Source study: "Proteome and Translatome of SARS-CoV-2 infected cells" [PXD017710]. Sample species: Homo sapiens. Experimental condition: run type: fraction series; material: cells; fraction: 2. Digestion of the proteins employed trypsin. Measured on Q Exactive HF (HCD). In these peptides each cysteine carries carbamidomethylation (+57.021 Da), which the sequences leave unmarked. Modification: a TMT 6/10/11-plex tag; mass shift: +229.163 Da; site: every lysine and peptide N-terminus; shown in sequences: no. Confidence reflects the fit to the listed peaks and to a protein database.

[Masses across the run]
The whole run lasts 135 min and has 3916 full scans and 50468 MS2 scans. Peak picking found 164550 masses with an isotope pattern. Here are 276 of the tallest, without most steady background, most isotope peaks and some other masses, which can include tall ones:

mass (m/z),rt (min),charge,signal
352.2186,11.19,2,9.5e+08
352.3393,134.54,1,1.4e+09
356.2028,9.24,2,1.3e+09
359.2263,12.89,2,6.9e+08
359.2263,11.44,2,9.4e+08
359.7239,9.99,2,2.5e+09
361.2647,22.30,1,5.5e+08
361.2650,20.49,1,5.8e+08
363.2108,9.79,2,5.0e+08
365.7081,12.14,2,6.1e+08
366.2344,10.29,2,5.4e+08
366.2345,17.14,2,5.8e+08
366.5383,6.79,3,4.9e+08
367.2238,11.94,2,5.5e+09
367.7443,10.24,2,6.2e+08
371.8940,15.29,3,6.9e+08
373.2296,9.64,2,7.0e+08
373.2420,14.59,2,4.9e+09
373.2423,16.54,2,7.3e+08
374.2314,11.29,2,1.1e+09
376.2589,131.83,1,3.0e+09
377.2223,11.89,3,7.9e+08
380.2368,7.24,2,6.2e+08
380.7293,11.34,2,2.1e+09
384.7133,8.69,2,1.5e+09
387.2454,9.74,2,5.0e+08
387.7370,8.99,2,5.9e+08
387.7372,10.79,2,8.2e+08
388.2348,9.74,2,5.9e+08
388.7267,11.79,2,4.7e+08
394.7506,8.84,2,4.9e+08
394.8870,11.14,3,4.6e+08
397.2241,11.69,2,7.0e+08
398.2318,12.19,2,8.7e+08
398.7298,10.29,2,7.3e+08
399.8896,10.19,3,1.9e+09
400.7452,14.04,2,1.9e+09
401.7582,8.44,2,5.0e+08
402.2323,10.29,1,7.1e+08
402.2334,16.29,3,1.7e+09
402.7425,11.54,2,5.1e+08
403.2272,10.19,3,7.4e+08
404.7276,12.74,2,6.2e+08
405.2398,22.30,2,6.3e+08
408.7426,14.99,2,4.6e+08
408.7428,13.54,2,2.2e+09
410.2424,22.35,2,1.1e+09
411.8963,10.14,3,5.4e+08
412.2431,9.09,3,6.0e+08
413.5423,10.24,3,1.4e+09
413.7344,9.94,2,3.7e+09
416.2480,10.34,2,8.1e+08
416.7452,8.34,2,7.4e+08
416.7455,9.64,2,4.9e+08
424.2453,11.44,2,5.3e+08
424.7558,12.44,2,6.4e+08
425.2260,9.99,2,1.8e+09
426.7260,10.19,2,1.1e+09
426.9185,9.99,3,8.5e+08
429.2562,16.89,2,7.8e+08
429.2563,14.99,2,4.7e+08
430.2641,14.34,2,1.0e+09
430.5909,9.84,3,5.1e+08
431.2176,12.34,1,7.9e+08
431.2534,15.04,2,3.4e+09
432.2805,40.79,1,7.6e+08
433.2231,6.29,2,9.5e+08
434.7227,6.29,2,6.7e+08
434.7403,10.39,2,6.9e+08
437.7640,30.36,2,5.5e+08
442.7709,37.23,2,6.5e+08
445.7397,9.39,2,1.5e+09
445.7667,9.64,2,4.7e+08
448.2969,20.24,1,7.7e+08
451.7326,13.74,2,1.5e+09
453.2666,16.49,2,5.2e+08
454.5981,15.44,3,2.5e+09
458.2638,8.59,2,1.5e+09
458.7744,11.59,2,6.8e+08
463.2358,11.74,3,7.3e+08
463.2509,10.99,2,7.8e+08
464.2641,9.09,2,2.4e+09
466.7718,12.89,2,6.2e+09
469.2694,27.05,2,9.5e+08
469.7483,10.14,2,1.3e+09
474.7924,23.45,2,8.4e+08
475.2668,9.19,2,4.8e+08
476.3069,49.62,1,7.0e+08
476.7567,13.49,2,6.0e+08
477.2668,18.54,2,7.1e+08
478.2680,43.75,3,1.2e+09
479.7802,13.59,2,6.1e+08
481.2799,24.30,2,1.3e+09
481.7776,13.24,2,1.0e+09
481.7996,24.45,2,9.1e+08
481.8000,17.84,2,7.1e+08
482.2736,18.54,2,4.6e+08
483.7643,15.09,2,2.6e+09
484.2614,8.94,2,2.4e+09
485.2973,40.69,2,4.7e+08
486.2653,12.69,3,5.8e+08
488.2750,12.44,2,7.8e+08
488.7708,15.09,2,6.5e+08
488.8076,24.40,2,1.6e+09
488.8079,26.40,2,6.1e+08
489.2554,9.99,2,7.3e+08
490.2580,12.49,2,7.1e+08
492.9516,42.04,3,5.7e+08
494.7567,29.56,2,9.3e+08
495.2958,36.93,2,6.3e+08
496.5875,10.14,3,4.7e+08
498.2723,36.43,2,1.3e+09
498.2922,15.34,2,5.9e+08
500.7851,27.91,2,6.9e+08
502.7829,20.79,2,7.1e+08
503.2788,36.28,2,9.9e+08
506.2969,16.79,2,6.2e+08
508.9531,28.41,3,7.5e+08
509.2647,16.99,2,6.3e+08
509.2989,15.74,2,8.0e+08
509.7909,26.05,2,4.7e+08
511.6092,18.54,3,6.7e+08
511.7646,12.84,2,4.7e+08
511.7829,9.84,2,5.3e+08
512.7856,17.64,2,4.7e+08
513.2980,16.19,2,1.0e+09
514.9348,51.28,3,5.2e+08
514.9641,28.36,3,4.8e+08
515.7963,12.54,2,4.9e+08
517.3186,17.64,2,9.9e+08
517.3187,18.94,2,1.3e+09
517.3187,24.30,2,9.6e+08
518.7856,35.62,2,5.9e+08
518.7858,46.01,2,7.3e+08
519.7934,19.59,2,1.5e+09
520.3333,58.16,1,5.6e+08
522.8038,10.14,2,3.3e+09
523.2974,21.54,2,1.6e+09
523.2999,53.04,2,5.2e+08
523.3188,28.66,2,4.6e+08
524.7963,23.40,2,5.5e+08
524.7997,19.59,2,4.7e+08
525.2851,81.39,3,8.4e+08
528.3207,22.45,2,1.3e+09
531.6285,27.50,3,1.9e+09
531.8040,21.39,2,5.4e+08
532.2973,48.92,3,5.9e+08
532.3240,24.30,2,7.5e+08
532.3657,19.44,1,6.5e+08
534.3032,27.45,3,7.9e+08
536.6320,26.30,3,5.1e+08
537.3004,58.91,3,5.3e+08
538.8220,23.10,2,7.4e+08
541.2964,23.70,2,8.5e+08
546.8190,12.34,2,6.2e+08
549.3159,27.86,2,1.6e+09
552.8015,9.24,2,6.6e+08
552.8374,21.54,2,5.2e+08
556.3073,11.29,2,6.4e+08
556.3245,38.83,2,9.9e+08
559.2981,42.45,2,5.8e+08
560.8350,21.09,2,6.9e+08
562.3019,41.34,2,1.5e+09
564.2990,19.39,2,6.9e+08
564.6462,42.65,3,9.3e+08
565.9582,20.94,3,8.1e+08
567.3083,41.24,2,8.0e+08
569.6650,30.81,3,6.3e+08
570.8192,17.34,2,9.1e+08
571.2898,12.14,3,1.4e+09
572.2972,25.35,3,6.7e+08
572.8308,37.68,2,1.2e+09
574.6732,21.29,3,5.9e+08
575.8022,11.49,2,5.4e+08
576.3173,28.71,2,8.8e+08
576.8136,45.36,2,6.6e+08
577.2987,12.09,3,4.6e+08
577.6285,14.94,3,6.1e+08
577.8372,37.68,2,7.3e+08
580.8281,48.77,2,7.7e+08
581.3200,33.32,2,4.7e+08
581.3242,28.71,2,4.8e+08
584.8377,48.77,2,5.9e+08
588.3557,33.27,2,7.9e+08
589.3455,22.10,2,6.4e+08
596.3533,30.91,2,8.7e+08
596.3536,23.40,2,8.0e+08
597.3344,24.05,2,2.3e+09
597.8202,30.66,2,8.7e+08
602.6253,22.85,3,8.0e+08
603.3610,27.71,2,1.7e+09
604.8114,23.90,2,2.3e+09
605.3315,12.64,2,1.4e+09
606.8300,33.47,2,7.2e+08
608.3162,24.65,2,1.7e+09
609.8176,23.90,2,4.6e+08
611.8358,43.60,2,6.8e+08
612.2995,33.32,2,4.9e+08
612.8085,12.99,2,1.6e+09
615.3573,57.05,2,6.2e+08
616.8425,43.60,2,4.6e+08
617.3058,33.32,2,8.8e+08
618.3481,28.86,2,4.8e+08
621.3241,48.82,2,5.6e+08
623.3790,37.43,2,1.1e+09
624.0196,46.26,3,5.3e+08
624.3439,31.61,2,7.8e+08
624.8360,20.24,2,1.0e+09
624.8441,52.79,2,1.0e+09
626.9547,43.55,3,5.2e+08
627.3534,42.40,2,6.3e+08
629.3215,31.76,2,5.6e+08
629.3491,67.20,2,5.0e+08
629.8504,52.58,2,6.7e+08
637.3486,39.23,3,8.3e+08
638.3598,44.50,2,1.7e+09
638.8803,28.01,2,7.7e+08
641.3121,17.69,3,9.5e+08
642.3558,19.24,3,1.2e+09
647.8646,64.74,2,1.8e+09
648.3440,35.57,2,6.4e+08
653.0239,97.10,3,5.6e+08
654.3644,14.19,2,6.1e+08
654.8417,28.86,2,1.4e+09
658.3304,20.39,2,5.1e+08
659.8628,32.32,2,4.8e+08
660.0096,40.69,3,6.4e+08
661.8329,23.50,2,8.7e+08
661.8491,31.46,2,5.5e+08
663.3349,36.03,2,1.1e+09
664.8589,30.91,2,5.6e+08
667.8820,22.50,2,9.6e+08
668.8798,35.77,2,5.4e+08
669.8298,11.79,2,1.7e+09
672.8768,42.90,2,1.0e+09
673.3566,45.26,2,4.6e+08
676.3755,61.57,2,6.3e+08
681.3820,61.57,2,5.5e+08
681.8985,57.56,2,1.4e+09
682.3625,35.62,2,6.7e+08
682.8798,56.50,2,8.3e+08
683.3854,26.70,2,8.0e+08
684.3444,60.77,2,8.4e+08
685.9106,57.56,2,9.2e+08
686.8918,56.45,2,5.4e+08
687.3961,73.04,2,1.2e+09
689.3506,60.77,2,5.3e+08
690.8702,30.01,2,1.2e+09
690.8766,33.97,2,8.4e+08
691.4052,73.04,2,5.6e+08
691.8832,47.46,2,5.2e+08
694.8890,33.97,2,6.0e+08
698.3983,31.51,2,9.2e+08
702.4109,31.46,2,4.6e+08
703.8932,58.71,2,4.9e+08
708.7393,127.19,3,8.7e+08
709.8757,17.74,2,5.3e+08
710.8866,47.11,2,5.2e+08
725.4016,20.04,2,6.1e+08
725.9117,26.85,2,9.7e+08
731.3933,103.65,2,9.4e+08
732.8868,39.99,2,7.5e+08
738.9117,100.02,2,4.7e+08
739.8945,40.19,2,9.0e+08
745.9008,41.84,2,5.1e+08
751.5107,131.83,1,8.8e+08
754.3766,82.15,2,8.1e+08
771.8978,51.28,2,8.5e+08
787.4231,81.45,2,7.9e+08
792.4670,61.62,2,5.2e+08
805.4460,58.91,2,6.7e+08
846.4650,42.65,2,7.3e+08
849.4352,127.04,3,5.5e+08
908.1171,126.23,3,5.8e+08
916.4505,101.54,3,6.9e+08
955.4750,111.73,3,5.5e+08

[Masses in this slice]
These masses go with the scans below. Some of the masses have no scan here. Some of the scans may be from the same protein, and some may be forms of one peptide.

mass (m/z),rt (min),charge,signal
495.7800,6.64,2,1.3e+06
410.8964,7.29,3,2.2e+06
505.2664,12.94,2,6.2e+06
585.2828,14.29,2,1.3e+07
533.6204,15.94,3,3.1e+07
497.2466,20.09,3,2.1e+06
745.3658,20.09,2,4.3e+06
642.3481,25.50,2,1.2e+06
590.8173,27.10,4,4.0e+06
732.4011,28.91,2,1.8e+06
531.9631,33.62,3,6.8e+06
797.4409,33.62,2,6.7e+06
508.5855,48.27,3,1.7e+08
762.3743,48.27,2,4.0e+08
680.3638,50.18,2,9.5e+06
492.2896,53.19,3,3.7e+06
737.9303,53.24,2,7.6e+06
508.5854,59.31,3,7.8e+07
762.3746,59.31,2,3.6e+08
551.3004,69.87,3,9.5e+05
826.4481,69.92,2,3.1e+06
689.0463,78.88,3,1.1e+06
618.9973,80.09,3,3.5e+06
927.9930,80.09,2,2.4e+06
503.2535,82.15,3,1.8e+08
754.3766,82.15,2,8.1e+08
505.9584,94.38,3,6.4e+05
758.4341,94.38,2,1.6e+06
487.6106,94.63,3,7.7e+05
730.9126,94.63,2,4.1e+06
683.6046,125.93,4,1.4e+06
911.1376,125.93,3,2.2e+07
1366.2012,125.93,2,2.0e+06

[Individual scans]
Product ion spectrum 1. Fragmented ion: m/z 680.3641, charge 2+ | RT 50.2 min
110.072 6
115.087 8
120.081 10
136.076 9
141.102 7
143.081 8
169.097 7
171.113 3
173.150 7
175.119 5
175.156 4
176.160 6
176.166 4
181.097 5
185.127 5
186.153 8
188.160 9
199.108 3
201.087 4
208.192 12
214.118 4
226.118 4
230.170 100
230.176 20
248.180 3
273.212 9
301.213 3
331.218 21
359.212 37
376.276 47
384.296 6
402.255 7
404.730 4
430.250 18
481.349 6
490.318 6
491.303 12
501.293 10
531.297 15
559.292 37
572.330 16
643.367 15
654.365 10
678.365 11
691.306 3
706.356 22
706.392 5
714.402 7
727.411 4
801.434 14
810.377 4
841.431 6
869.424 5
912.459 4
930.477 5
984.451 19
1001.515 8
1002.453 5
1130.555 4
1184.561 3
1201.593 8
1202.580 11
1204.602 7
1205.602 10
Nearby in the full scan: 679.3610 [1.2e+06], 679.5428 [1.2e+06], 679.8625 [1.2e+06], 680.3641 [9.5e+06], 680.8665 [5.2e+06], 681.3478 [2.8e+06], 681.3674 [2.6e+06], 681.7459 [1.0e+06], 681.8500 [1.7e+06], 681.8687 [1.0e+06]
Fragment matches: Imm-F = 120.081, Imm-Y = 136.076, int(AE) = 201.087, tag ion = 230.170, a1 = 331.218, b1 = 359.212, y1 = 376.276, a2 = 402.255, b2 = 430.250, y2 = 491.303, a3 = 531.297, b3 = 559.292, y3 = 654.365, a4 = 678.365, b4 = 706.356, y4 = 801.434, a5 = 841.431, b5 = 869.424, y5-H2O = 912.459, y5 = 930.477, b6 = 984.451, y6 = 1001.515
Candidates, best first:
- EAEFYDK | secure

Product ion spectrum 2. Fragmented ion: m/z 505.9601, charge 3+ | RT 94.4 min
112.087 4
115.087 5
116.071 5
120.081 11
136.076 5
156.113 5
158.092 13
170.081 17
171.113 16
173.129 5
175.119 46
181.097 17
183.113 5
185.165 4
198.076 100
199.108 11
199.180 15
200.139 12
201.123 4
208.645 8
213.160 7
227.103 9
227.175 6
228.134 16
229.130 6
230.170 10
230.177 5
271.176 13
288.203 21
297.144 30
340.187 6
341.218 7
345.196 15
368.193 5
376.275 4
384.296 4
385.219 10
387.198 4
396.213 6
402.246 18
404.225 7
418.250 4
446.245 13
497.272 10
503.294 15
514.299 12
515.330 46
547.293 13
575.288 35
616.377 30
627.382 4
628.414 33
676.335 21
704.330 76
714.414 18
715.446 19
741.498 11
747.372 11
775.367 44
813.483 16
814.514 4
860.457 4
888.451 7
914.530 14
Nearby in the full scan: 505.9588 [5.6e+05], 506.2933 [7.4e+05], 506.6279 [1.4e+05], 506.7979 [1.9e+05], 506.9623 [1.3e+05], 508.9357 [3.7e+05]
Fragment matches: Imm-R-NH3 = 112.087, y1-NH3 = 158.092, y1 = 175.119, int(LL-CO) = 199.180, int(IN-CO) = 200.139, int(LL) = 227.175, int(IN) = 228.134, tag ion = 230.170, y2-NH3 = 271.176, y2 = 288.203, int(LIN) = 341.218, b1 = 345.196, y3-NH3 = 385.219, y3 = 402.246, a2 = 418.250, b2 = 446.245, y4 = 515.330, a3 = 547.293, b3 = 575.288, y5 = 628.414, a4 = 676.335, b4 = 704.330, y6 = 741.498, a5 = 747.372, b5 = 775.367, a6 = 860.457, b6 = 888.451
Candidates, best first:
- DTEEALLINLR | secure

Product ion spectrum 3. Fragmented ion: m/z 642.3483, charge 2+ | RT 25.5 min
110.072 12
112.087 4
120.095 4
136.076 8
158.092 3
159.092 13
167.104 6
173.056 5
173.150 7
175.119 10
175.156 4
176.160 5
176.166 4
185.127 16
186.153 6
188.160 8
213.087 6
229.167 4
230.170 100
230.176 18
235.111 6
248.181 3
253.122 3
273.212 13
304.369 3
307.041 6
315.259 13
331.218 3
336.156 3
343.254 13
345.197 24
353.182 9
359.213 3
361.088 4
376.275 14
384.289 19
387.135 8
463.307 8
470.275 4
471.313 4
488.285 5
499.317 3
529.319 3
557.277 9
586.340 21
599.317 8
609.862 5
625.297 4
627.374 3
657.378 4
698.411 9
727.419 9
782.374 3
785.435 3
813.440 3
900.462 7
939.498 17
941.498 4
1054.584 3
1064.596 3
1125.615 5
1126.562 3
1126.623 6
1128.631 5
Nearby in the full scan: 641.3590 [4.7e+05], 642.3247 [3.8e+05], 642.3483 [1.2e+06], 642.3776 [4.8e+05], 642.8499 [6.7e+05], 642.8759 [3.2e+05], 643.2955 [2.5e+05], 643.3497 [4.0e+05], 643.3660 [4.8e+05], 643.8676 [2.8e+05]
Fragment matches: Imm-Y = 136.076, tag ion = 230.170, b1 = 345.197, y1 = 376.275, y2 = 463.307, b3 = 557.277, y4 = 727.419, y6 = 939.498
Candidates, best first:
- DPDTYSK | outside chance

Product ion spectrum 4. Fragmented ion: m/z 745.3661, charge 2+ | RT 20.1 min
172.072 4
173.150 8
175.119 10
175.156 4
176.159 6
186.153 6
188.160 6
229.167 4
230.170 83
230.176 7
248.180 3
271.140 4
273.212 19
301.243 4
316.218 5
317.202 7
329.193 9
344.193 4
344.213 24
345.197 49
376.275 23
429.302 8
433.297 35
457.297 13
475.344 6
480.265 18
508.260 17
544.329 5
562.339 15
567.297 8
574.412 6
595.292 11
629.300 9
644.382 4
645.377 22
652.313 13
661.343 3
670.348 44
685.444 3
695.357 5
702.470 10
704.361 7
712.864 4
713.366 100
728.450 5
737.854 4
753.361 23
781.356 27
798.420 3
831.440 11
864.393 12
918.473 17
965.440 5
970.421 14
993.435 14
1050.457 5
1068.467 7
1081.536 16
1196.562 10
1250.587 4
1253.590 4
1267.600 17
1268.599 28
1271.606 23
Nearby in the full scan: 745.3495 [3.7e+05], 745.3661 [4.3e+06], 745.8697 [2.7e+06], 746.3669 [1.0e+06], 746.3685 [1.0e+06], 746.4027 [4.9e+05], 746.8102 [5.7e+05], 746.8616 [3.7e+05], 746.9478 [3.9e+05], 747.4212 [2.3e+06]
Fragment matches: tag ion = 230.170, a1 = 317.202, b1 = 345.197, y1 = 376.275, y2 = 433.297, a2 = 480.265, b2 = 508.260, y3-H2O = 544.329, y3 = 562.339, a3 = 567.297, b3 = 595.292, y4-CH4SO = 645.377, b4 = 652.313, precursor-CH4SO++ = 713.366, a5 = 753.361, b5 = 781.356, y6-CH4SO = 831.440, b6-CH4SO = 864.393, y7-CH4SO = 918.473, y7-NH3 = 965.440, b7-CH4SO = 993.435, b8-CH4SO = 1050.457, y8-CH4SO = 1081.536
Candidates, best first:
- DYSGEM[Oxidation]EGK | secure

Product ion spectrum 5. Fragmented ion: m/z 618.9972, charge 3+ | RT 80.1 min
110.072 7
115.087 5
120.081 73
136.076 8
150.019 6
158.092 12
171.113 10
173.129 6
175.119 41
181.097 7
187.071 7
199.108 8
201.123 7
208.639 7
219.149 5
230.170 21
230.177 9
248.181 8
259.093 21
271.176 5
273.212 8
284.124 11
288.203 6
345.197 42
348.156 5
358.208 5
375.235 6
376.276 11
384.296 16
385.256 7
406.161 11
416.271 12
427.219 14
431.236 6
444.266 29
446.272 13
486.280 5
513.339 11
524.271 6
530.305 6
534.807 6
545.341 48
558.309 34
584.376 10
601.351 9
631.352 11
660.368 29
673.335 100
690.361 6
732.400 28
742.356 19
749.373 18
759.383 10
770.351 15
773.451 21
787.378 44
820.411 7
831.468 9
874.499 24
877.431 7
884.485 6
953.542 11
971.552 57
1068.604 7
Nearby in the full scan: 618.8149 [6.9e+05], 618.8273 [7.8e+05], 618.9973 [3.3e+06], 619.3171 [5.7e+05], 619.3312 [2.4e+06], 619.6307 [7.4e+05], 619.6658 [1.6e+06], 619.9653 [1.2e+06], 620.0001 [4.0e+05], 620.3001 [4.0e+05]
Fragment matches: y1-NH3 = 158.092, int(VA) = 171.113, int(SL-CO) = 173.129, y1 = 175.119, int(PT-H2O) = 181.097, int(PT) = 199.108, int(SL) = 201.123, tag ion = 230.170, y2-NH3 = 271.176, y2 = 288.203, b1 = 345.197, y3-NH3 = 358.208, y3 = 375.235, a2 = 416.271, int(PTLD) = 427.219, b2 = 444.266, y4 = 446.272, y9++ = 486.280, int(PPTLD) = 524.271, y10++ = 534.807, y5 = 545.341, b3 = 558.309, y6 = 660.368, b4 = 673.335, a5 = 759.383, b5-NH3 = 770.351, y7 = 773.451, b5 = 787.378, y8 = 874.499, y9-H2O = 953.542, y9 = 971.552, y10 = 1068.604
Candidates, best first:
- DVNDNPPTLDVASLR | secure

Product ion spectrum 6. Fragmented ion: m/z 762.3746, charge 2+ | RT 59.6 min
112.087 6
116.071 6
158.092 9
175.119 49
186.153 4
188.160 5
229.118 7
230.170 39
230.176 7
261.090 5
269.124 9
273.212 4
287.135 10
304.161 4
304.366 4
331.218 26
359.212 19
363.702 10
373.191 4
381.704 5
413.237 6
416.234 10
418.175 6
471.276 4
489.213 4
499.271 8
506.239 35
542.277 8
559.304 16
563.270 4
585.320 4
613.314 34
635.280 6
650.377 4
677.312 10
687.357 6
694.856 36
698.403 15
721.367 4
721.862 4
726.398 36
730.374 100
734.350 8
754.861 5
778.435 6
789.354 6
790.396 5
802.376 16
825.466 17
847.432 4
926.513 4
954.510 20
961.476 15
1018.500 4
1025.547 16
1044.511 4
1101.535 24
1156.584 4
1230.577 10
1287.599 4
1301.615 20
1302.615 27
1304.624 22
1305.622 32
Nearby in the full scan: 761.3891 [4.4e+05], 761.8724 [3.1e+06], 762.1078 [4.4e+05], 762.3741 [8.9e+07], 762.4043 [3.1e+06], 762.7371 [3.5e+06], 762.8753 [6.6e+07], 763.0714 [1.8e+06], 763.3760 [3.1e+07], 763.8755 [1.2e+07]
Fragment matches: Imm-R-NH3 = 112.087, y1-NH3 = 158.092, y1 = 175.119, tag ion = 230.170, y2-NH3 = 287.135, y2 = 304.161, a1 = 331.218, b1 = 359.212, int(IVEA) = 413.237, b2 = 416.234, y3-NH3 = 418.175, y4-NH3 = 489.213, b3-CH4SO = 499.271, y4 = 506.239, b3 = 563.270, b4-CH4SO = 613.314, y5 = 635.280, b4 = 677.312, b5-CH4SO = 726.398, precursor-CH4SO++ = 730.374, y6 = 734.350, b5 = 790.396, b6-CH4SO = 825.466, y7 = 847.432, b7-CH4SO = 954.510, y8 = 961.476, b7 = 1018.500, b8-CH4SO = 1025.547, y9-CH4SO = 1044.511, y10-CH4SO = 1101.535, b9-CH4SO = 1156.584
Candidates, best first:
- EGM[Oxidation]NIVEAMER | secure

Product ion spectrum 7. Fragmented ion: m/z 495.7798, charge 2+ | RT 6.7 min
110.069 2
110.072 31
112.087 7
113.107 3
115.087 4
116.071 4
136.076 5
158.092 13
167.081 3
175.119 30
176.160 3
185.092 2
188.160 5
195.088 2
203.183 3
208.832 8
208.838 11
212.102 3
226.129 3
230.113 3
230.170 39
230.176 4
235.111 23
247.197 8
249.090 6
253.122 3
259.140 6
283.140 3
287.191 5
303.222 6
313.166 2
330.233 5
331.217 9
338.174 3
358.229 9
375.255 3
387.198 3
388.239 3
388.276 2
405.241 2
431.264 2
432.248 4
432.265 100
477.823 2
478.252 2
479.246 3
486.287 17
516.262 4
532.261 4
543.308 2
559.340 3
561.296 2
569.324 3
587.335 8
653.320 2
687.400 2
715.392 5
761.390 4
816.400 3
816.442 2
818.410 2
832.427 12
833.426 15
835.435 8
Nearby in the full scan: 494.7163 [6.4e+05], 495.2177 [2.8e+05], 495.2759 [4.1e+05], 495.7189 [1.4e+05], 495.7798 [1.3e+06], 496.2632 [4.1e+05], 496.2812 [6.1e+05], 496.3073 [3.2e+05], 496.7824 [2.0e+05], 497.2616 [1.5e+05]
Fragment matches: Imm-R-NH3 = 112.087, y1-NH3 = 158.092, y1 = 175.119, tag ion = 230.170, y2-NH3 = 259.140, b1 = 287.191, a2 = 330.233, b2 = 358.229, y3-NH3 = 387.198, b3 = 486.287, a4 = 559.340, b4-H2O = 569.324, b4 = 587.335, a5 = 687.400, b5 = 715.392, b6 = 816.442
Candidates, best first:
- GAQTQTR | secure

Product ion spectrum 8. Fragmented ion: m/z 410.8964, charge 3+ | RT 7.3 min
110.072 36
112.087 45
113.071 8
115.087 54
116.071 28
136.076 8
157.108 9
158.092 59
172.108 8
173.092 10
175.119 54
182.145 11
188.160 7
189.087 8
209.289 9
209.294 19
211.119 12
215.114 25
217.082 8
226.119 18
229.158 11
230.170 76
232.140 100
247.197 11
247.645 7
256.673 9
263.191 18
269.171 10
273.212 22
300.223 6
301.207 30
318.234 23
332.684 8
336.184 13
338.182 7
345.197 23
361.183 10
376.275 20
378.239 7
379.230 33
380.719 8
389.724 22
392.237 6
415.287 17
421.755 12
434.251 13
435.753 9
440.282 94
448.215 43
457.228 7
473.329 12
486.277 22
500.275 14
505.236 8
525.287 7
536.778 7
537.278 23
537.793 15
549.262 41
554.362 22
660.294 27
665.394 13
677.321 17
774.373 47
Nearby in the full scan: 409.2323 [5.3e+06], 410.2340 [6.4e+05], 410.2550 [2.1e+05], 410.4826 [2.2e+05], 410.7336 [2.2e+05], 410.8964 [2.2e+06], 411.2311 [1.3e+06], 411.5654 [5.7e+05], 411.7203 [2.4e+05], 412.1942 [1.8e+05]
Fragment matches: Imm-R-NH3 = 112.087, y1-H2O = 157.108, y1-NH3 = 158.092, y1 = 175.119, int(TS) = 189.087, y2-NH3 = 215.114, int(SE) = 217.082, int(PQ) = 226.119, b2++ = 229.158, tag ion = 230.170, y2 = 232.140, b3-NH3++ = 269.171, a1 = 273.212, b1 = 301.207, y3 = 361.183, b5++ = 392.237, b6++ = 435.753, b2-NH3 = 440.282, y4 = 448.215, y8-NH3++ = 457.228, b7++ = 500.275, y5 = 549.262, b3 = 554.362, y6-NH3 = 660.294, b4-NH3 = 665.394, y6 = 677.321, y7 = 774.373
Candidates, best first:
- ARPQTSEGR | secure

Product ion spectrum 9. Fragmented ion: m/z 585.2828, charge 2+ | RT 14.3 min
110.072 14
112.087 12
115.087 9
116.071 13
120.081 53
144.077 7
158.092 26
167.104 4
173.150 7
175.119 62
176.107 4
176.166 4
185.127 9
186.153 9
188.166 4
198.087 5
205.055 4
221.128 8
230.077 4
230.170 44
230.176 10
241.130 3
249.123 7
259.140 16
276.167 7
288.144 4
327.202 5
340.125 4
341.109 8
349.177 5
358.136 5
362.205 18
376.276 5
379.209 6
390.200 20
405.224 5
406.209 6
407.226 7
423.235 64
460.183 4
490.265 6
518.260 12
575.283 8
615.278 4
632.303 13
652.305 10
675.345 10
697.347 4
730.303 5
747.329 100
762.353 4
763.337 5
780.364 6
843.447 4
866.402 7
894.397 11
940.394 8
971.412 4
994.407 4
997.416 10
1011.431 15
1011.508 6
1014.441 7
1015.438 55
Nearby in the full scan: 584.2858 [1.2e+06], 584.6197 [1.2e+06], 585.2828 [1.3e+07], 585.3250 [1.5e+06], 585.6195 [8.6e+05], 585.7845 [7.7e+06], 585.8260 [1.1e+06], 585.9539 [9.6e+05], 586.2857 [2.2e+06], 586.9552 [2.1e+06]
Fragment matches: Imm-R-NH3 = 112.087, Imm-F = 120.081, y1-NH3 = 158.092, y1 = 175.119, int(FT-CO) = 221.128, int(GGD) = 230.077, tag ion = 230.170, int(FT) = 249.123, y2-NH3 = 259.140, y2 = 276.167, int(QGGD) = 358.136, a1 = 362.205, b1 = 390.200, y3-H2O = 405.224, y3-NH3 = 406.209, y3 = 423.235, a2 = 490.265, b2 = 518.260, b3 = 575.283, b4-NH3 = 615.278, b4 = 632.303, y6 = 652.305, b5-NH3 = 730.303, b5 = 747.329, y7-H2O = 762.353, y7-NH3 = 763.337, y7 = 780.364, a6 = 866.402, b6 = 894.397
Candidates, best first:
- CQGGDFTR | secure

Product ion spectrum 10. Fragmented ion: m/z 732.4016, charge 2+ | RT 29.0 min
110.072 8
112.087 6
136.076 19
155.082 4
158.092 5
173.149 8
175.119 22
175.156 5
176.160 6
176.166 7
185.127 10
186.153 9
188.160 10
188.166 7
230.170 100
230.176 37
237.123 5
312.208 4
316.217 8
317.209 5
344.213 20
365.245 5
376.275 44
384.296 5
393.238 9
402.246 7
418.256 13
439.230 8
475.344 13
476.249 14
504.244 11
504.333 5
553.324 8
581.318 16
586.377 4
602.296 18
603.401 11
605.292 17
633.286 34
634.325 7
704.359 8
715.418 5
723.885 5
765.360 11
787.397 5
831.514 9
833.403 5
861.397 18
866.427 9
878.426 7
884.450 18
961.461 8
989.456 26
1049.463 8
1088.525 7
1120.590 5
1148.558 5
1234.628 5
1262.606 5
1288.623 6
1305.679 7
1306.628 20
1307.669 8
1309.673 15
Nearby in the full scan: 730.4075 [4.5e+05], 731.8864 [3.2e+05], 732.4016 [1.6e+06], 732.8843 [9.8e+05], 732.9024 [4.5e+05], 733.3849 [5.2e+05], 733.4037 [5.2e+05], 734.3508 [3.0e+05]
Fragment matches: tag ion = 230.170, a1 = 316.217, b1 = 344.213, y1 = 376.275, y2 = 475.344, a2 = 476.249, b2 = 504.244, y3-NH3 = 586.377, y3 = 603.401, a3 = 605.292, b3 = 633.286, y4-NH3 = 715.418, precursor-NH3++ = 723.885, y5 = 831.514, a5 = 833.403, b5 = 861.397, a6 = 961.461, b6 = 989.456, b7 = 1088.525, y7 = 1120.590
Candidates, best first:
- NCEVEQVK | secure

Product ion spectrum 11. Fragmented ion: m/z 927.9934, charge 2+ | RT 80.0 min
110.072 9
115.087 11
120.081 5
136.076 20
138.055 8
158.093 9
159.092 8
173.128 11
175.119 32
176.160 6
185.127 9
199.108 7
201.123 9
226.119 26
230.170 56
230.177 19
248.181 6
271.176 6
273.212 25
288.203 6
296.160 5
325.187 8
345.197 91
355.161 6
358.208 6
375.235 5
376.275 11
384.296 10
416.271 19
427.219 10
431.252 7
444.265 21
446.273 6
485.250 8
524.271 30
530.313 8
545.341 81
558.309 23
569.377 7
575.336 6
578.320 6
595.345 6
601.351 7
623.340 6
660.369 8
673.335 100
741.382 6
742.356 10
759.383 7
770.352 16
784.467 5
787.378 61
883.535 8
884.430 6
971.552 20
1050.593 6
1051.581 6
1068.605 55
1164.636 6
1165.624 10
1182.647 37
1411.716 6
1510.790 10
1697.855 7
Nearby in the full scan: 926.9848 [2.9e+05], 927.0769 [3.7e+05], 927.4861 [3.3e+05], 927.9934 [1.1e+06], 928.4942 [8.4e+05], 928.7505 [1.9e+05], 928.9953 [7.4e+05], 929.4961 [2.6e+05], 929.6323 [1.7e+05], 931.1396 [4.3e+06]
The same neutral mass as scan 5, in a different charge state and at about the same time. Shared peaks include scan 5's y1, y2, y3, y4, y5, y6, y9 and y10.
Fragment matches: y1-NH3 = 158.093, int(SL-CO) = 173.128, y1 = 175.119, int(PT) = 199.108, int(SL) = 201.123, tag ion = 230.170, y2-NH3 = 271.176, y2 = 288.203, int(PPT) = 296.160, b1 = 345.197, y3-NH3 = 358.208, y3 = 375.235, a2 = 416.271, int(PTLD) = 427.219, b2 = 444.265, y4 = 446.273, int(PPTLD) = 524.271, a3 = 530.313, y5 = 545.341, b3 = 558.309, int(PPTLDV) = 623.340, y6 = 660.369, b4 = 673.335, a5 = 759.383, b5-NH3 = 770.352, b5 = 787.378, b6 = 884.430, y9 = 971.552, y10-H2O = 1050.593, y10-NH3 = 1051.581, y10 = 1068.605, y11-H2O = 1164.636, y11-NH3 = 1165.624, y11 = 1182.647, y13 = 1411.716, y14 = 1510.790
Candidates, best first:
- DVNDNPPTLDVASLR | secure

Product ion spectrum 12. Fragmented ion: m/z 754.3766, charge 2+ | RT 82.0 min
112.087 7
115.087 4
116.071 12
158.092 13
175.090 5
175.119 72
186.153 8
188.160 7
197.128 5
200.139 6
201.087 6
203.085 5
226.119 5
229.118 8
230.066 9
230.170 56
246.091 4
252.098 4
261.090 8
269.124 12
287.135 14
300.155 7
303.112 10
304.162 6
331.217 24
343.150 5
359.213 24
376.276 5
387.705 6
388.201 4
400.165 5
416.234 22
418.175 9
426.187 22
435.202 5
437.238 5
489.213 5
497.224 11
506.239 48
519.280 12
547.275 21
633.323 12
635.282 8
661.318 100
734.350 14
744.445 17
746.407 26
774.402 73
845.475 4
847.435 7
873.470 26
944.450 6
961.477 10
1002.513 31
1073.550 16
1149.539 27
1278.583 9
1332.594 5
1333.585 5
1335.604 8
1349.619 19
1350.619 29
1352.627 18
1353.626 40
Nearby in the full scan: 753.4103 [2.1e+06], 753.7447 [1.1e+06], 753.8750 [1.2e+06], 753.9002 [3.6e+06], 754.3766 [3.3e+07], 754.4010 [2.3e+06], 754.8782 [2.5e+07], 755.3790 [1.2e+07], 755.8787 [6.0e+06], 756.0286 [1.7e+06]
Against scan 6, this peptide measures about 16.00 Da lighter. The peaks in common include that scan's b2, y1, y2, y4, y5, y6, y7 and y8. Moved by the same mass: that scan's b3 to 547.275, b4 to 661.318, b5 to 774.402, b7 to 1002.513.
Fragment matches: Imm-R-NH3 = 112.087, y1-NH3 = 158.092, int(AM-CO) = 175.090, y1 = 175.119, int(EA) = 201.087, int(AM) = 203.085, int(VE) = 229.118, tag ion = 230.170, int(MN) = 246.091, int(ME) = 261.090, y2-NH3 = 287.135, int(VEA) = 300.155, int(GMN) = 303.112, y2 = 304.162, a1 = 331.217, b1 = 359.213, b2 = 416.234, y3-NH3 = 418.175, y3 = 435.202, y4-NH3 = 489.213, y4 = 506.239, a3 = 519.280, b3 = 547.275, a4 = 633.323, y5 = 635.282, b4 = 661.318, y6 = 734.350, a5 = 746.407, b5 = 774.402, a6 = 845.475, y7 = 847.435, b6 = 873.470, y8-NH3 = 944.450, y8 = 961.477, b7 = 1002.513, b8 = 1073.550, y10 = 1149.539
Candidates, best first:
- EGMNIVEAMER | secure

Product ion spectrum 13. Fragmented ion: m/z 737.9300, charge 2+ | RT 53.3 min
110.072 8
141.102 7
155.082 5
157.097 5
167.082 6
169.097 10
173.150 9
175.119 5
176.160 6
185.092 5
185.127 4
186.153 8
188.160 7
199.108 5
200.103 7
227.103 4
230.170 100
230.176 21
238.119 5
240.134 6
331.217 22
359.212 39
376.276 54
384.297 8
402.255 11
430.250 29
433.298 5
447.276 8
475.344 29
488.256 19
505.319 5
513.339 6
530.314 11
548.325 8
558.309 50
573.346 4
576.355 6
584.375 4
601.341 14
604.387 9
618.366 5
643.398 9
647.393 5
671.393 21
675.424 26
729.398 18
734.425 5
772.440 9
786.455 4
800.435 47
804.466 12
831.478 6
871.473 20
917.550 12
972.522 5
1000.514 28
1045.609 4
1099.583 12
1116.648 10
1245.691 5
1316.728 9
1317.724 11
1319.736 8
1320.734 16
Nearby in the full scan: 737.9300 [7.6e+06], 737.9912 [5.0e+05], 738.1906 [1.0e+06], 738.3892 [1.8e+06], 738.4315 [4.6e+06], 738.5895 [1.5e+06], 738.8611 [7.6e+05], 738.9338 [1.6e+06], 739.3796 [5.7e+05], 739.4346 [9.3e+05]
Fragment matches: int(AQ) = 200.103, tag ion = 230.170, a1 = 331.217, b1 = 359.212, y1 = 376.276, a2 = 402.255, b2 = 430.250, y2 = 475.344, a3 = 530.314, b3 = 558.309, y3 = 604.387, a4 = 643.398, b4 = 671.393, y4 = 675.424, a5 = 772.440, y5-H2O = 786.455, b5 = 800.435, y5 = 804.466, b6 = 871.473, y6 = 917.550, a7 = 972.522, b7 = 1000.514, y7 = 1045.609, b8 = 1099.583, y8 = 1116.648
Candidates, best first:
- EAQLEAEVK | secure

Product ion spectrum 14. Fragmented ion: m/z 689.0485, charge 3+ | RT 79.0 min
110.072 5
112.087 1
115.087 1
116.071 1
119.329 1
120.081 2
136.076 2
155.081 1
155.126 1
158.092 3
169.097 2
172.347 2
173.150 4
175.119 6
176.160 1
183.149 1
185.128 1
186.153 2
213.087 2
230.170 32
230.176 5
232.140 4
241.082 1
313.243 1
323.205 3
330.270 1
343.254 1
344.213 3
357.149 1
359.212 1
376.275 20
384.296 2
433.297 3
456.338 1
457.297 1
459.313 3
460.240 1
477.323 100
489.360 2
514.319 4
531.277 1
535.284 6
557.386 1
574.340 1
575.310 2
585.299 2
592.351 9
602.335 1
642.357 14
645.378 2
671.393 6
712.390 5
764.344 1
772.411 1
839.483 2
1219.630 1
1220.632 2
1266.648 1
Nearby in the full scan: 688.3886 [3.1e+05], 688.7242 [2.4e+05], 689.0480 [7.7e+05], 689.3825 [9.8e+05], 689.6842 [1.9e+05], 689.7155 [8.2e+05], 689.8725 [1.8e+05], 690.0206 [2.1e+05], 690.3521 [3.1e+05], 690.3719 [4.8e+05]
Fragment matches: Imm-R-NH3 = 112.087, y1-NH3 = 158.092, y1 = 175.119, tag ion = 230.170, y2 = 232.140, b1 = 344.213, b2 = 457.297, b3 = 514.319, y6 = 642.357, b11++ = 712.390, b6 = 839.483
Candidates, best first:
- NLGPLDREAIDPALEGR | probable

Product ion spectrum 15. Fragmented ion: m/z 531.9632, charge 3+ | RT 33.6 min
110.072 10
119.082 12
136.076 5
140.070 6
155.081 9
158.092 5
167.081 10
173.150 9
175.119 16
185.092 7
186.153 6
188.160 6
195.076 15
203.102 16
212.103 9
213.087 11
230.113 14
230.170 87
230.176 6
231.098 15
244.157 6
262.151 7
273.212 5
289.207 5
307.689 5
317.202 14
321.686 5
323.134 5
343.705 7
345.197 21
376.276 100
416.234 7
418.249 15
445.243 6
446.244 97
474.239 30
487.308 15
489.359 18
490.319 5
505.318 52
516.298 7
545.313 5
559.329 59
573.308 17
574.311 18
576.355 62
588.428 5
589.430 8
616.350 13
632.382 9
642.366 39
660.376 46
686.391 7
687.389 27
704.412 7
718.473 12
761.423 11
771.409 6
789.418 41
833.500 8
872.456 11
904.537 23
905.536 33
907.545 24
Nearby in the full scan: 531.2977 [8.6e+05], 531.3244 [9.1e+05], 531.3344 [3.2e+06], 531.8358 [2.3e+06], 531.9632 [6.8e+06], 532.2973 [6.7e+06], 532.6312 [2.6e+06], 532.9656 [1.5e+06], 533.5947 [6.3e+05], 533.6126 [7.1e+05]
Fragment matches: int(TE-CO) = 203.102, int(TQ-H2O) = 212.103, int(TE-H2O) = 213.087, int(TQ) = 230.113, tag ion = 230.170, int(TE) = 231.098, y2-H2O++ = 244.157, a1 = 289.207, b1 = 317.202, y4-H2O++ = 343.705, y1 = 376.276, a2 = 418.249, b2 = 446.244, y2-H2O = 487.308, y2 = 505.318, b3 = 559.329, y3 = 576.355, a4 = 632.382, b4-H2O = 642.366, b4 = 660.376, y4-NH3 = 687.389, y4 = 704.412, a5 = 761.423, b5-H2O = 771.409, b5 = 789.418, b6-H2O = 872.456
Candidates, best first:
- SELTETQAEK | secure

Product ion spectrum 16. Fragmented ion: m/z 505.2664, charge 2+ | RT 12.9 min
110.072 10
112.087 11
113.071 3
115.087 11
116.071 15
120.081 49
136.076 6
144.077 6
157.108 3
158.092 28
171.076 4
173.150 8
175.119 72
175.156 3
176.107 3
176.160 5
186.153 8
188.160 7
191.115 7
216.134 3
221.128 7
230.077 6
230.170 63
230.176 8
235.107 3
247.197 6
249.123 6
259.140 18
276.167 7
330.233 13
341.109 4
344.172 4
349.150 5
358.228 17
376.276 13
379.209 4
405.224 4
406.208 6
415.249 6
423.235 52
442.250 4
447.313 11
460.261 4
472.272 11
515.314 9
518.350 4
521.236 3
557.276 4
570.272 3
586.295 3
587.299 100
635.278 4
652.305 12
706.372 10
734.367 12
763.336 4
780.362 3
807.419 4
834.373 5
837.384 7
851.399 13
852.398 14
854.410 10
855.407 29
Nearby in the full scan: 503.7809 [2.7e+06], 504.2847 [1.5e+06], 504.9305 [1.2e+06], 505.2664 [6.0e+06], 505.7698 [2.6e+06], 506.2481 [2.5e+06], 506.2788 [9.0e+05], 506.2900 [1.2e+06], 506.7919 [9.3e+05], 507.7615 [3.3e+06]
Relative to scan 9, the neutral mass is about 160.03 Da lighter. Shared peaks include scan 9's y1, y2, y3 and y6. Shifted by that mass: scan 9's b2 to 358.228 (b1 here), b3 to 415.249 (b2 here), b4 to 472.272 (b3 here), b5 to 587.299 (b4 here), b6 to 734.367 (b5 here).
Fragment matches: Imm-R-NH3 = 112.087, Imm-F = 120.081, y1-H2O = 157.108, y1-NH3 = 158.092, y1 = 175.119, int(FT-CO) = 221.128, int(GGD) = 230.077, tag ion = 230.170, int(FT) = 249.123, y2-NH3 = 259.140, y2 = 276.167, a1 = 330.233, b1 = 358.228, y3-H2O = 405.224, y3-NH3 = 406.208, b2 = 415.249, y3 = 423.235, b3 = 472.272, y4-NH3 = 521.236, b4-NH3 = 570.272, b4 = 587.299, y6-NH3 = 635.278, y6 = 652.305, a5 = 706.372, b5 = 734.367
Candidates, best first:
- QGGDFTR | secure

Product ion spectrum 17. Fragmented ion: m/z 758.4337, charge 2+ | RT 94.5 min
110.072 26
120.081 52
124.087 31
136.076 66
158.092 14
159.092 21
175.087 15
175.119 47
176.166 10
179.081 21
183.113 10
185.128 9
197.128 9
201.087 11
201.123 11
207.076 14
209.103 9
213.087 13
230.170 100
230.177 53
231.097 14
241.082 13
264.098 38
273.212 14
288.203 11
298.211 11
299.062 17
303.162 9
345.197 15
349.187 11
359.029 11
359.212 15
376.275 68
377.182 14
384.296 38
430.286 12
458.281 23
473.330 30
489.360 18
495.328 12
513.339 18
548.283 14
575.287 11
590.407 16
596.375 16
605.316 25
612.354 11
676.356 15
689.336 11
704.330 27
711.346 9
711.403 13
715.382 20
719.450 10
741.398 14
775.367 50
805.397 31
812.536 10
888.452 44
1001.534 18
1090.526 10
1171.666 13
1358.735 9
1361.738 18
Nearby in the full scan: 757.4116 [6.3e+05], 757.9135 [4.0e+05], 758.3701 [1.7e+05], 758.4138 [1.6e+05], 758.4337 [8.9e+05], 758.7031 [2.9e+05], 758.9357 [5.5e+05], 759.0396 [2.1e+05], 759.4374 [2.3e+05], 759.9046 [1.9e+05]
The same neutral mass as scan 2, at another charge and at about the same time. The peaks in common include that scan's b1, b3, b4, b5, b6, y1 and y2.
Fragment matches: y1-NH3 = 158.092, y1 = 175.119, tag ion = 230.170, y2 = 288.203, b1 = 345.197, b3 = 575.287, b4 = 704.330, b5 = 775.367, y7 = 812.536, b6 = 888.452, b7 = 1001.534, y10 = 1171.666
Candidates, best first:
- DTEEALLINLR | secure

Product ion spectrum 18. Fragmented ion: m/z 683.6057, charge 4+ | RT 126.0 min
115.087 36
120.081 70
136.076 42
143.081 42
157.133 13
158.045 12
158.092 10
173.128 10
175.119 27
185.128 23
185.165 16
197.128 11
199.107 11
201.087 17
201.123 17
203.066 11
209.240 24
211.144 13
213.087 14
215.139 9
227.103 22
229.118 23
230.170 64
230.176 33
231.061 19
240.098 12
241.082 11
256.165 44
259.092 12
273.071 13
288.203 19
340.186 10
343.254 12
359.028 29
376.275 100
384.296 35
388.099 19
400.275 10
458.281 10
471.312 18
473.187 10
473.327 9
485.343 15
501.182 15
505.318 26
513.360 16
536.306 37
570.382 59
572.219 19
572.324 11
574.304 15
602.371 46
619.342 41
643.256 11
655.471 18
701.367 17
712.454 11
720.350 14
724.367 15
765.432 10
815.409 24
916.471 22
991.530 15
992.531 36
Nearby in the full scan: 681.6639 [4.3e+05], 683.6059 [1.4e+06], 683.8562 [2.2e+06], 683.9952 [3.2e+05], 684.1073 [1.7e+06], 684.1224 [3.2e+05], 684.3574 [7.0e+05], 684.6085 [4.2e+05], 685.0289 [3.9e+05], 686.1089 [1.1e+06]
Fragment matches: Imm-F = 120.081, y1-NH3 = 158.092, y1 = 175.119, tag ion = 230.170, b2 = 458.281, b3 = 572.324, b4 = 701.367, y6 = 720.350, b5 = 815.409, y8 = 916.471
Candidates, best first:
- EVNENFAIDLIAEQPVSEVETR | probable

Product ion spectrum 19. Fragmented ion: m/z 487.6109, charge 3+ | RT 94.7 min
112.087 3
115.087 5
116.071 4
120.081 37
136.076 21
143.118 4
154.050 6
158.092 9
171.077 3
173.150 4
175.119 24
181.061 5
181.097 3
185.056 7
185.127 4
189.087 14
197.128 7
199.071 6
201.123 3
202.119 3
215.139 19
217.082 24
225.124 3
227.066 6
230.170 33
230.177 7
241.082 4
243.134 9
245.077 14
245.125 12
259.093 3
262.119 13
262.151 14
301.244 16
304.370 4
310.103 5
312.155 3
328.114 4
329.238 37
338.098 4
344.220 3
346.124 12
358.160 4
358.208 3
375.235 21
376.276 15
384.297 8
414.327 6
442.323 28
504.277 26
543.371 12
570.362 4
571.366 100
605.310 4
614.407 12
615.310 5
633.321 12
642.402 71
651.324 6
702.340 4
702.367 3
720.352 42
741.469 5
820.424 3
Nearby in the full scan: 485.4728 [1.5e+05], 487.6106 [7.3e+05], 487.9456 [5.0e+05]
Fragment matches: Imm-R-NH3 = 112.087, y1-NH3 = 158.092, y1 = 175.119, int(SE-CO) = 189.087, int(SE-H2O) = 199.071, int(LS) = 201.123, int(IE-CO) = 215.139, int(SE) = 217.082, int(IE-H2O) = 225.124, tag ion = 230.170, int(EE-H2O) = 241.082, int(IE) = 243.134, y2-NH3 = 245.125, int(EE) = 259.093, y2 = 262.151, a1 = 301.244, int(SEE-H2O) = 328.114, b1 = 329.238, int(SEE) = 346.124, y3-NH3 = 358.208, y3 = 375.235, a2 = 414.327, b2 = 442.323, y4 = 504.277, a3 = 543.371, b3 = 571.366, a4 = 614.407, y5-H2O = 615.310, y5 = 633.321, b4 = 642.402, y6-H2O = 702.340, y6 = 720.352, b5 = 741.469
Candidates, best first:
- VIEAVSEELSR | secure

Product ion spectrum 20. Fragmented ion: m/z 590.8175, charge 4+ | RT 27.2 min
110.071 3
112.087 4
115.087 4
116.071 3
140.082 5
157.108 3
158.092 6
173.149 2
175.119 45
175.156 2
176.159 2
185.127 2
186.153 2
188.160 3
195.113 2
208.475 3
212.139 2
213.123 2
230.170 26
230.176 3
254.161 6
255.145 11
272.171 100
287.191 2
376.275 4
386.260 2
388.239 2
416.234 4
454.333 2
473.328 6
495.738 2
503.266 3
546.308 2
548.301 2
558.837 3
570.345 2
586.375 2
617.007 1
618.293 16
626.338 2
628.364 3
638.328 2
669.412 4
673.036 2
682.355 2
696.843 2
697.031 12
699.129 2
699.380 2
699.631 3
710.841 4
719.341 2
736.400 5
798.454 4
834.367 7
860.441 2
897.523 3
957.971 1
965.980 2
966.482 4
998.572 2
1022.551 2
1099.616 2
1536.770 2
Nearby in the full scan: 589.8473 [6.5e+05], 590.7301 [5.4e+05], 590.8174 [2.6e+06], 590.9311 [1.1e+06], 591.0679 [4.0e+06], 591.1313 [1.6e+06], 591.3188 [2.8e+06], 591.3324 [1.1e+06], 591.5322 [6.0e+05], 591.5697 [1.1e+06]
Fragment matches: Imm-R-NH3 = 112.087, y1-H2O = 157.108, y1-NH3 = 158.092, y1 = 175.119, tag ion = 230.170, y2-H2O = 254.161, y2-NH3 = 255.145, y2 = 272.171, b1 = 287.191, a2 = 388.239, b2 = 416.234, b7++ = 495.738, b3 = 503.266, int(KPD) = 570.345, int(EVK) = 586.375, b4 = 618.293, b13+++ = 626.338, int(VKPD) = 669.412, b15+++ = 697.031, b11++ = 710.841, b5 = 719.341, b6 = 834.367
Candidates, best first:
- GESDTDRTTVEVKPDPR | secure

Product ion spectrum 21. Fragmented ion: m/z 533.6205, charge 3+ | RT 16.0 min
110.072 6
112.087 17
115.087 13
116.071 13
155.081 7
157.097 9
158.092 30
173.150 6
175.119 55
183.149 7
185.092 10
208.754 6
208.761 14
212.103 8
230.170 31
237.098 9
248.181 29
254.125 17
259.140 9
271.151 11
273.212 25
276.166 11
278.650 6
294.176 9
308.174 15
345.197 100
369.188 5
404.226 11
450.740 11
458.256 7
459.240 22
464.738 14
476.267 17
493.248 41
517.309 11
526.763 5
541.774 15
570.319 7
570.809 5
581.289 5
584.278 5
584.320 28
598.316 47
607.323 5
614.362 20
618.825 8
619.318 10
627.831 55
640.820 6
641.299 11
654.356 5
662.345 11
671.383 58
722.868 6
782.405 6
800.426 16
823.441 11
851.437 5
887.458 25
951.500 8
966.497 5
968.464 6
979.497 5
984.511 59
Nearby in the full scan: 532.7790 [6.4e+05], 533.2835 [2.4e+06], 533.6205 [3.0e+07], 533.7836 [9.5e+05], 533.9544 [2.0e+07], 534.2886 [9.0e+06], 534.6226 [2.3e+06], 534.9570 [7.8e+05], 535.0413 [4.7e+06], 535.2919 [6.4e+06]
Fragment matches: none
Candidates, best first: not identified

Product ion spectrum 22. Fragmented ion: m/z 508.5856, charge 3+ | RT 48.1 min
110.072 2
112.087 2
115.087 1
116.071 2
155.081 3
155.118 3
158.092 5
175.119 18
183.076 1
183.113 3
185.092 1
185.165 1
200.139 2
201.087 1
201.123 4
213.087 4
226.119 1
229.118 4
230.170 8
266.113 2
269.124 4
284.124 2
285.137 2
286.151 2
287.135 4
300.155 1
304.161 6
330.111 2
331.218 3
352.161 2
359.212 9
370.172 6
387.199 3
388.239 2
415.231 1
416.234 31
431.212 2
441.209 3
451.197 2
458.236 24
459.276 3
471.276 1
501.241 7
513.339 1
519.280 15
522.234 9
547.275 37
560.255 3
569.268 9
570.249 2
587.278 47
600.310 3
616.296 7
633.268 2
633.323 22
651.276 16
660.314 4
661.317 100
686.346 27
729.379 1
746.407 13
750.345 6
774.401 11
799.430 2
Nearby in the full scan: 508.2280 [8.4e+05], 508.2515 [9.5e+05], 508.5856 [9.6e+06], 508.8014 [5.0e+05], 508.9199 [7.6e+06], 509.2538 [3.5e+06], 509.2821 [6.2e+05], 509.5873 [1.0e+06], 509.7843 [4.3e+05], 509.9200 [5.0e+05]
The same neutral mass as scan 6, in a different charge state, but 12 min earlier. A modification may sit on another residue here, which would move the fragments between the two sites. Shared peaks include that scan's b1, b2, y1 and y2.
Fragment matches: Imm-R-NH3 = 112.087, y1-NH3 = 158.092, y1 = 175.119, int(EA-H2O) = 183.076, int(EA) = 201.087, int(VE-CO) = 201.123, int(VE) = 229.118, tag ion = 230.170, y2-H2O = 286.151, y2-NH3 = 287.135, int(VEA) = 300.155, y2 = 304.161, a1 = 331.218, b1 = 359.212, y3-CH4SO = 387.199, a2 = 388.239, b2 = 416.234, y3 = 451.197, y4-CH4SO = 458.236, a3 = 519.280, y4 = 522.234, b3 = 547.275, y5-CH4SO = 587.278, y5-H2O = 633.268, a4 = 633.323, y5 = 651.276, b4 = 661.317, y6-CH4SO = 686.346, a5 = 746.407, y6 = 750.345, b5 = 774.401, y7-CH4SO = 799.430
Candidates, best first:
- EGMNIVEAM[Oxidation]ER | secure

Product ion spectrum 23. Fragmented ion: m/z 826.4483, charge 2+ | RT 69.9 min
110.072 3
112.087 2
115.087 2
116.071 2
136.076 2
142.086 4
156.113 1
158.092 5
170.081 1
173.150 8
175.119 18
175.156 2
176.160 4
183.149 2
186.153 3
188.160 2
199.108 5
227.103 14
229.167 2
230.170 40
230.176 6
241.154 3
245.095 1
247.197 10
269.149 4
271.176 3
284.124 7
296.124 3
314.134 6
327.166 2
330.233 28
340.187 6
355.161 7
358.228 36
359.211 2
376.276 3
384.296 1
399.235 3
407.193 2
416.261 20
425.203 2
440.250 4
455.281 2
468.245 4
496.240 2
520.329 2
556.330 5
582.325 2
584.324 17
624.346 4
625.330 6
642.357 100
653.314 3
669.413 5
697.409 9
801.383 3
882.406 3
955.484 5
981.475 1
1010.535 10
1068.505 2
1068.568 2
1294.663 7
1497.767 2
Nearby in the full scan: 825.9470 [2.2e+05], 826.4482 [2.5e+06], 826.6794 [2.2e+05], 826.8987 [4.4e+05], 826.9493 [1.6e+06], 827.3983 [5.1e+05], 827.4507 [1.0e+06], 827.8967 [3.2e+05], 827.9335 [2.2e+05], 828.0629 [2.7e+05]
Fragment matches: Imm-R-NH3 = 112.087, y1-NH3 = 158.092, y1 = 175.119, int(PT) = 199.108, int(PE) = 227.103, tag ion = 230.170, y2-NH3 = 271.176, int(PEG) = 284.124, int(PTD-H2O) = 296.124, int(PTD) = 314.134, a1 = 330.233, int(PEL) = 340.187, int(PEGA) = 355.161, b1 = 358.228, y4-NH3 = 399.235, y4 = 416.261, b2 = 455.281, int(PEGAL) = 468.245, a3 = 556.330, b3 = 584.324, y6-H2O = 624.346, y6-NH3 = 625.330, y6 = 642.357, int(PELPTD) = 653.314, a4 = 669.413, b4 = 697.409, y9 = 955.484, b7 = 1010.535, y10 = 1068.568, y12 = 1294.663
Candidates, best first:
- QPELPTDPEGALR | secure

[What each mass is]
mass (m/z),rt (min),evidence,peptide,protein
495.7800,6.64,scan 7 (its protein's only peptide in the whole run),GAQTQTR,TRMT61A (rests on one peptide)
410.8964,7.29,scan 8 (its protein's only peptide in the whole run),ARPQTSEGR,KDF1 (or a close relative) (rests on one peptide)
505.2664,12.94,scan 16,QGGDFTR,PPIA (or a close relative)
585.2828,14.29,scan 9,CQGGDFTR,PPIA (or a close relative)
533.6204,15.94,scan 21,unknown,-
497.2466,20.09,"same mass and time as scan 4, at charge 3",DYSGEM[Oxidation]EGK,KIAA0319L
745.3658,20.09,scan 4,DYSGEM[Oxidation]EGK,KIAA0319L
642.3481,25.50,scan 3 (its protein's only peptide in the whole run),DPDTYSK (only a guess),"TEAD3, if the peptide is right (rests on one peptide)"
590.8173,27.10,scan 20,GESDTDRTTVEVKPDPR,KIAA0319L
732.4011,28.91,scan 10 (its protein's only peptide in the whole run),NCEVEQVK,PISD (rests on one peptide)
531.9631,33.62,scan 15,SELTETQAEK,GOPC
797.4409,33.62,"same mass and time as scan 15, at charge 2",SELTETQAEK,GOPC
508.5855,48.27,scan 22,EGMNIVEAM[Oxidation]ER,PPIA
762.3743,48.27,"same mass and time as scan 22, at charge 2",EGMNIVEAM[Oxidation]ER,PPIA
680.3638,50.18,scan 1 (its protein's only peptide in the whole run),EAEFYDK,ZFYVE21 (rests on one peptide)
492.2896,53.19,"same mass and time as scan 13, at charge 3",EAQLEAEVK,GOPC
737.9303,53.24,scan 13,EAQLEAEVK,GOPC
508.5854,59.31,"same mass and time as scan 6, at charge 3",EGM[Oxidation]NIVEAMER,PPIA
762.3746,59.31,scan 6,EGM[Oxidation]NIVEAMER,PPIA
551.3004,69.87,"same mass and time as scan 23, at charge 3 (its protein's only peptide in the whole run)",QPELPTDPEGALR,PPM1F (rests on one peptide)
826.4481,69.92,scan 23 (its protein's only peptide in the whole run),QPELPTDPEGALR,PPM1F (rests on one peptide)
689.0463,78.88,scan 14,NLGPLDREAIDPALEGR,CDHR2
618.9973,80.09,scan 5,DVNDNPPTLDVASLR,CDHR2
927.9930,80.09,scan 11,DVNDNPPTLDVASLR,CDHR2
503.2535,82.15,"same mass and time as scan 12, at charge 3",EGMNIVEAMER,PPIA
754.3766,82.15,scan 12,EGMNIVEAMER,PPIA
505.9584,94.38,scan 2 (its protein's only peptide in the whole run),DTEEALLINLR,RICTOR (rests on one peptide)
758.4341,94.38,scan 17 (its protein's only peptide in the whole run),DTEEALLINLR,RICTOR (rests on one peptide)
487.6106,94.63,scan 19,VIEAVSEELSR,EXOC2
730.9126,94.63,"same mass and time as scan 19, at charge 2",VIEAVSEELSR,EXOC2
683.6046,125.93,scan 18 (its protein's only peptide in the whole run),EVNENFAIDLIAEQPVSEVETR,NDUFS6 (rests on one peptide)
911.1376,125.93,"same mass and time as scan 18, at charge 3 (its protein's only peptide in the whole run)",EVNENFAIDLIAEQPVSEVETR,NDUFS6 (rests on one peptide)
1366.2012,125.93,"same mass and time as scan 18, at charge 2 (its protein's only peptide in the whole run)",EVNENFAIDLIAEQPVSEVETR,NDUFS6 (rests on one peptide)

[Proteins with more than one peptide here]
- Scans 4 and 20: 2 peptides of Dyslexia-associated protein KIAA0319-like protein (KIAA0319L, Q8IZA0). These scans cover residues 354-362 and 771-787 of its 1049 residues.
- Scans 5, 11 and 14: 2 peptides of Cadherin-related family member 2 (CDHR2, Q9BYE9). These scans cover residues 644-660 and 800-814 of its 1310 residues.
- Scans 6, 9, 12, 16 and 22: 3 peptides of Peptidyl-prolyl cis-trans isomerase A (PPIA, P62937). These scans cover residues 62-69 and 134-144 of its 165 residues. 2 of the peptides could also come from a close relative.
- Scans 13 and 15: 2 peptides of Golgi-associated PDZ and coiled-coil motif-containing protein (GOPC, Q9HD26). These scans cover residues 103-112 and 172-180 of its 462 residues.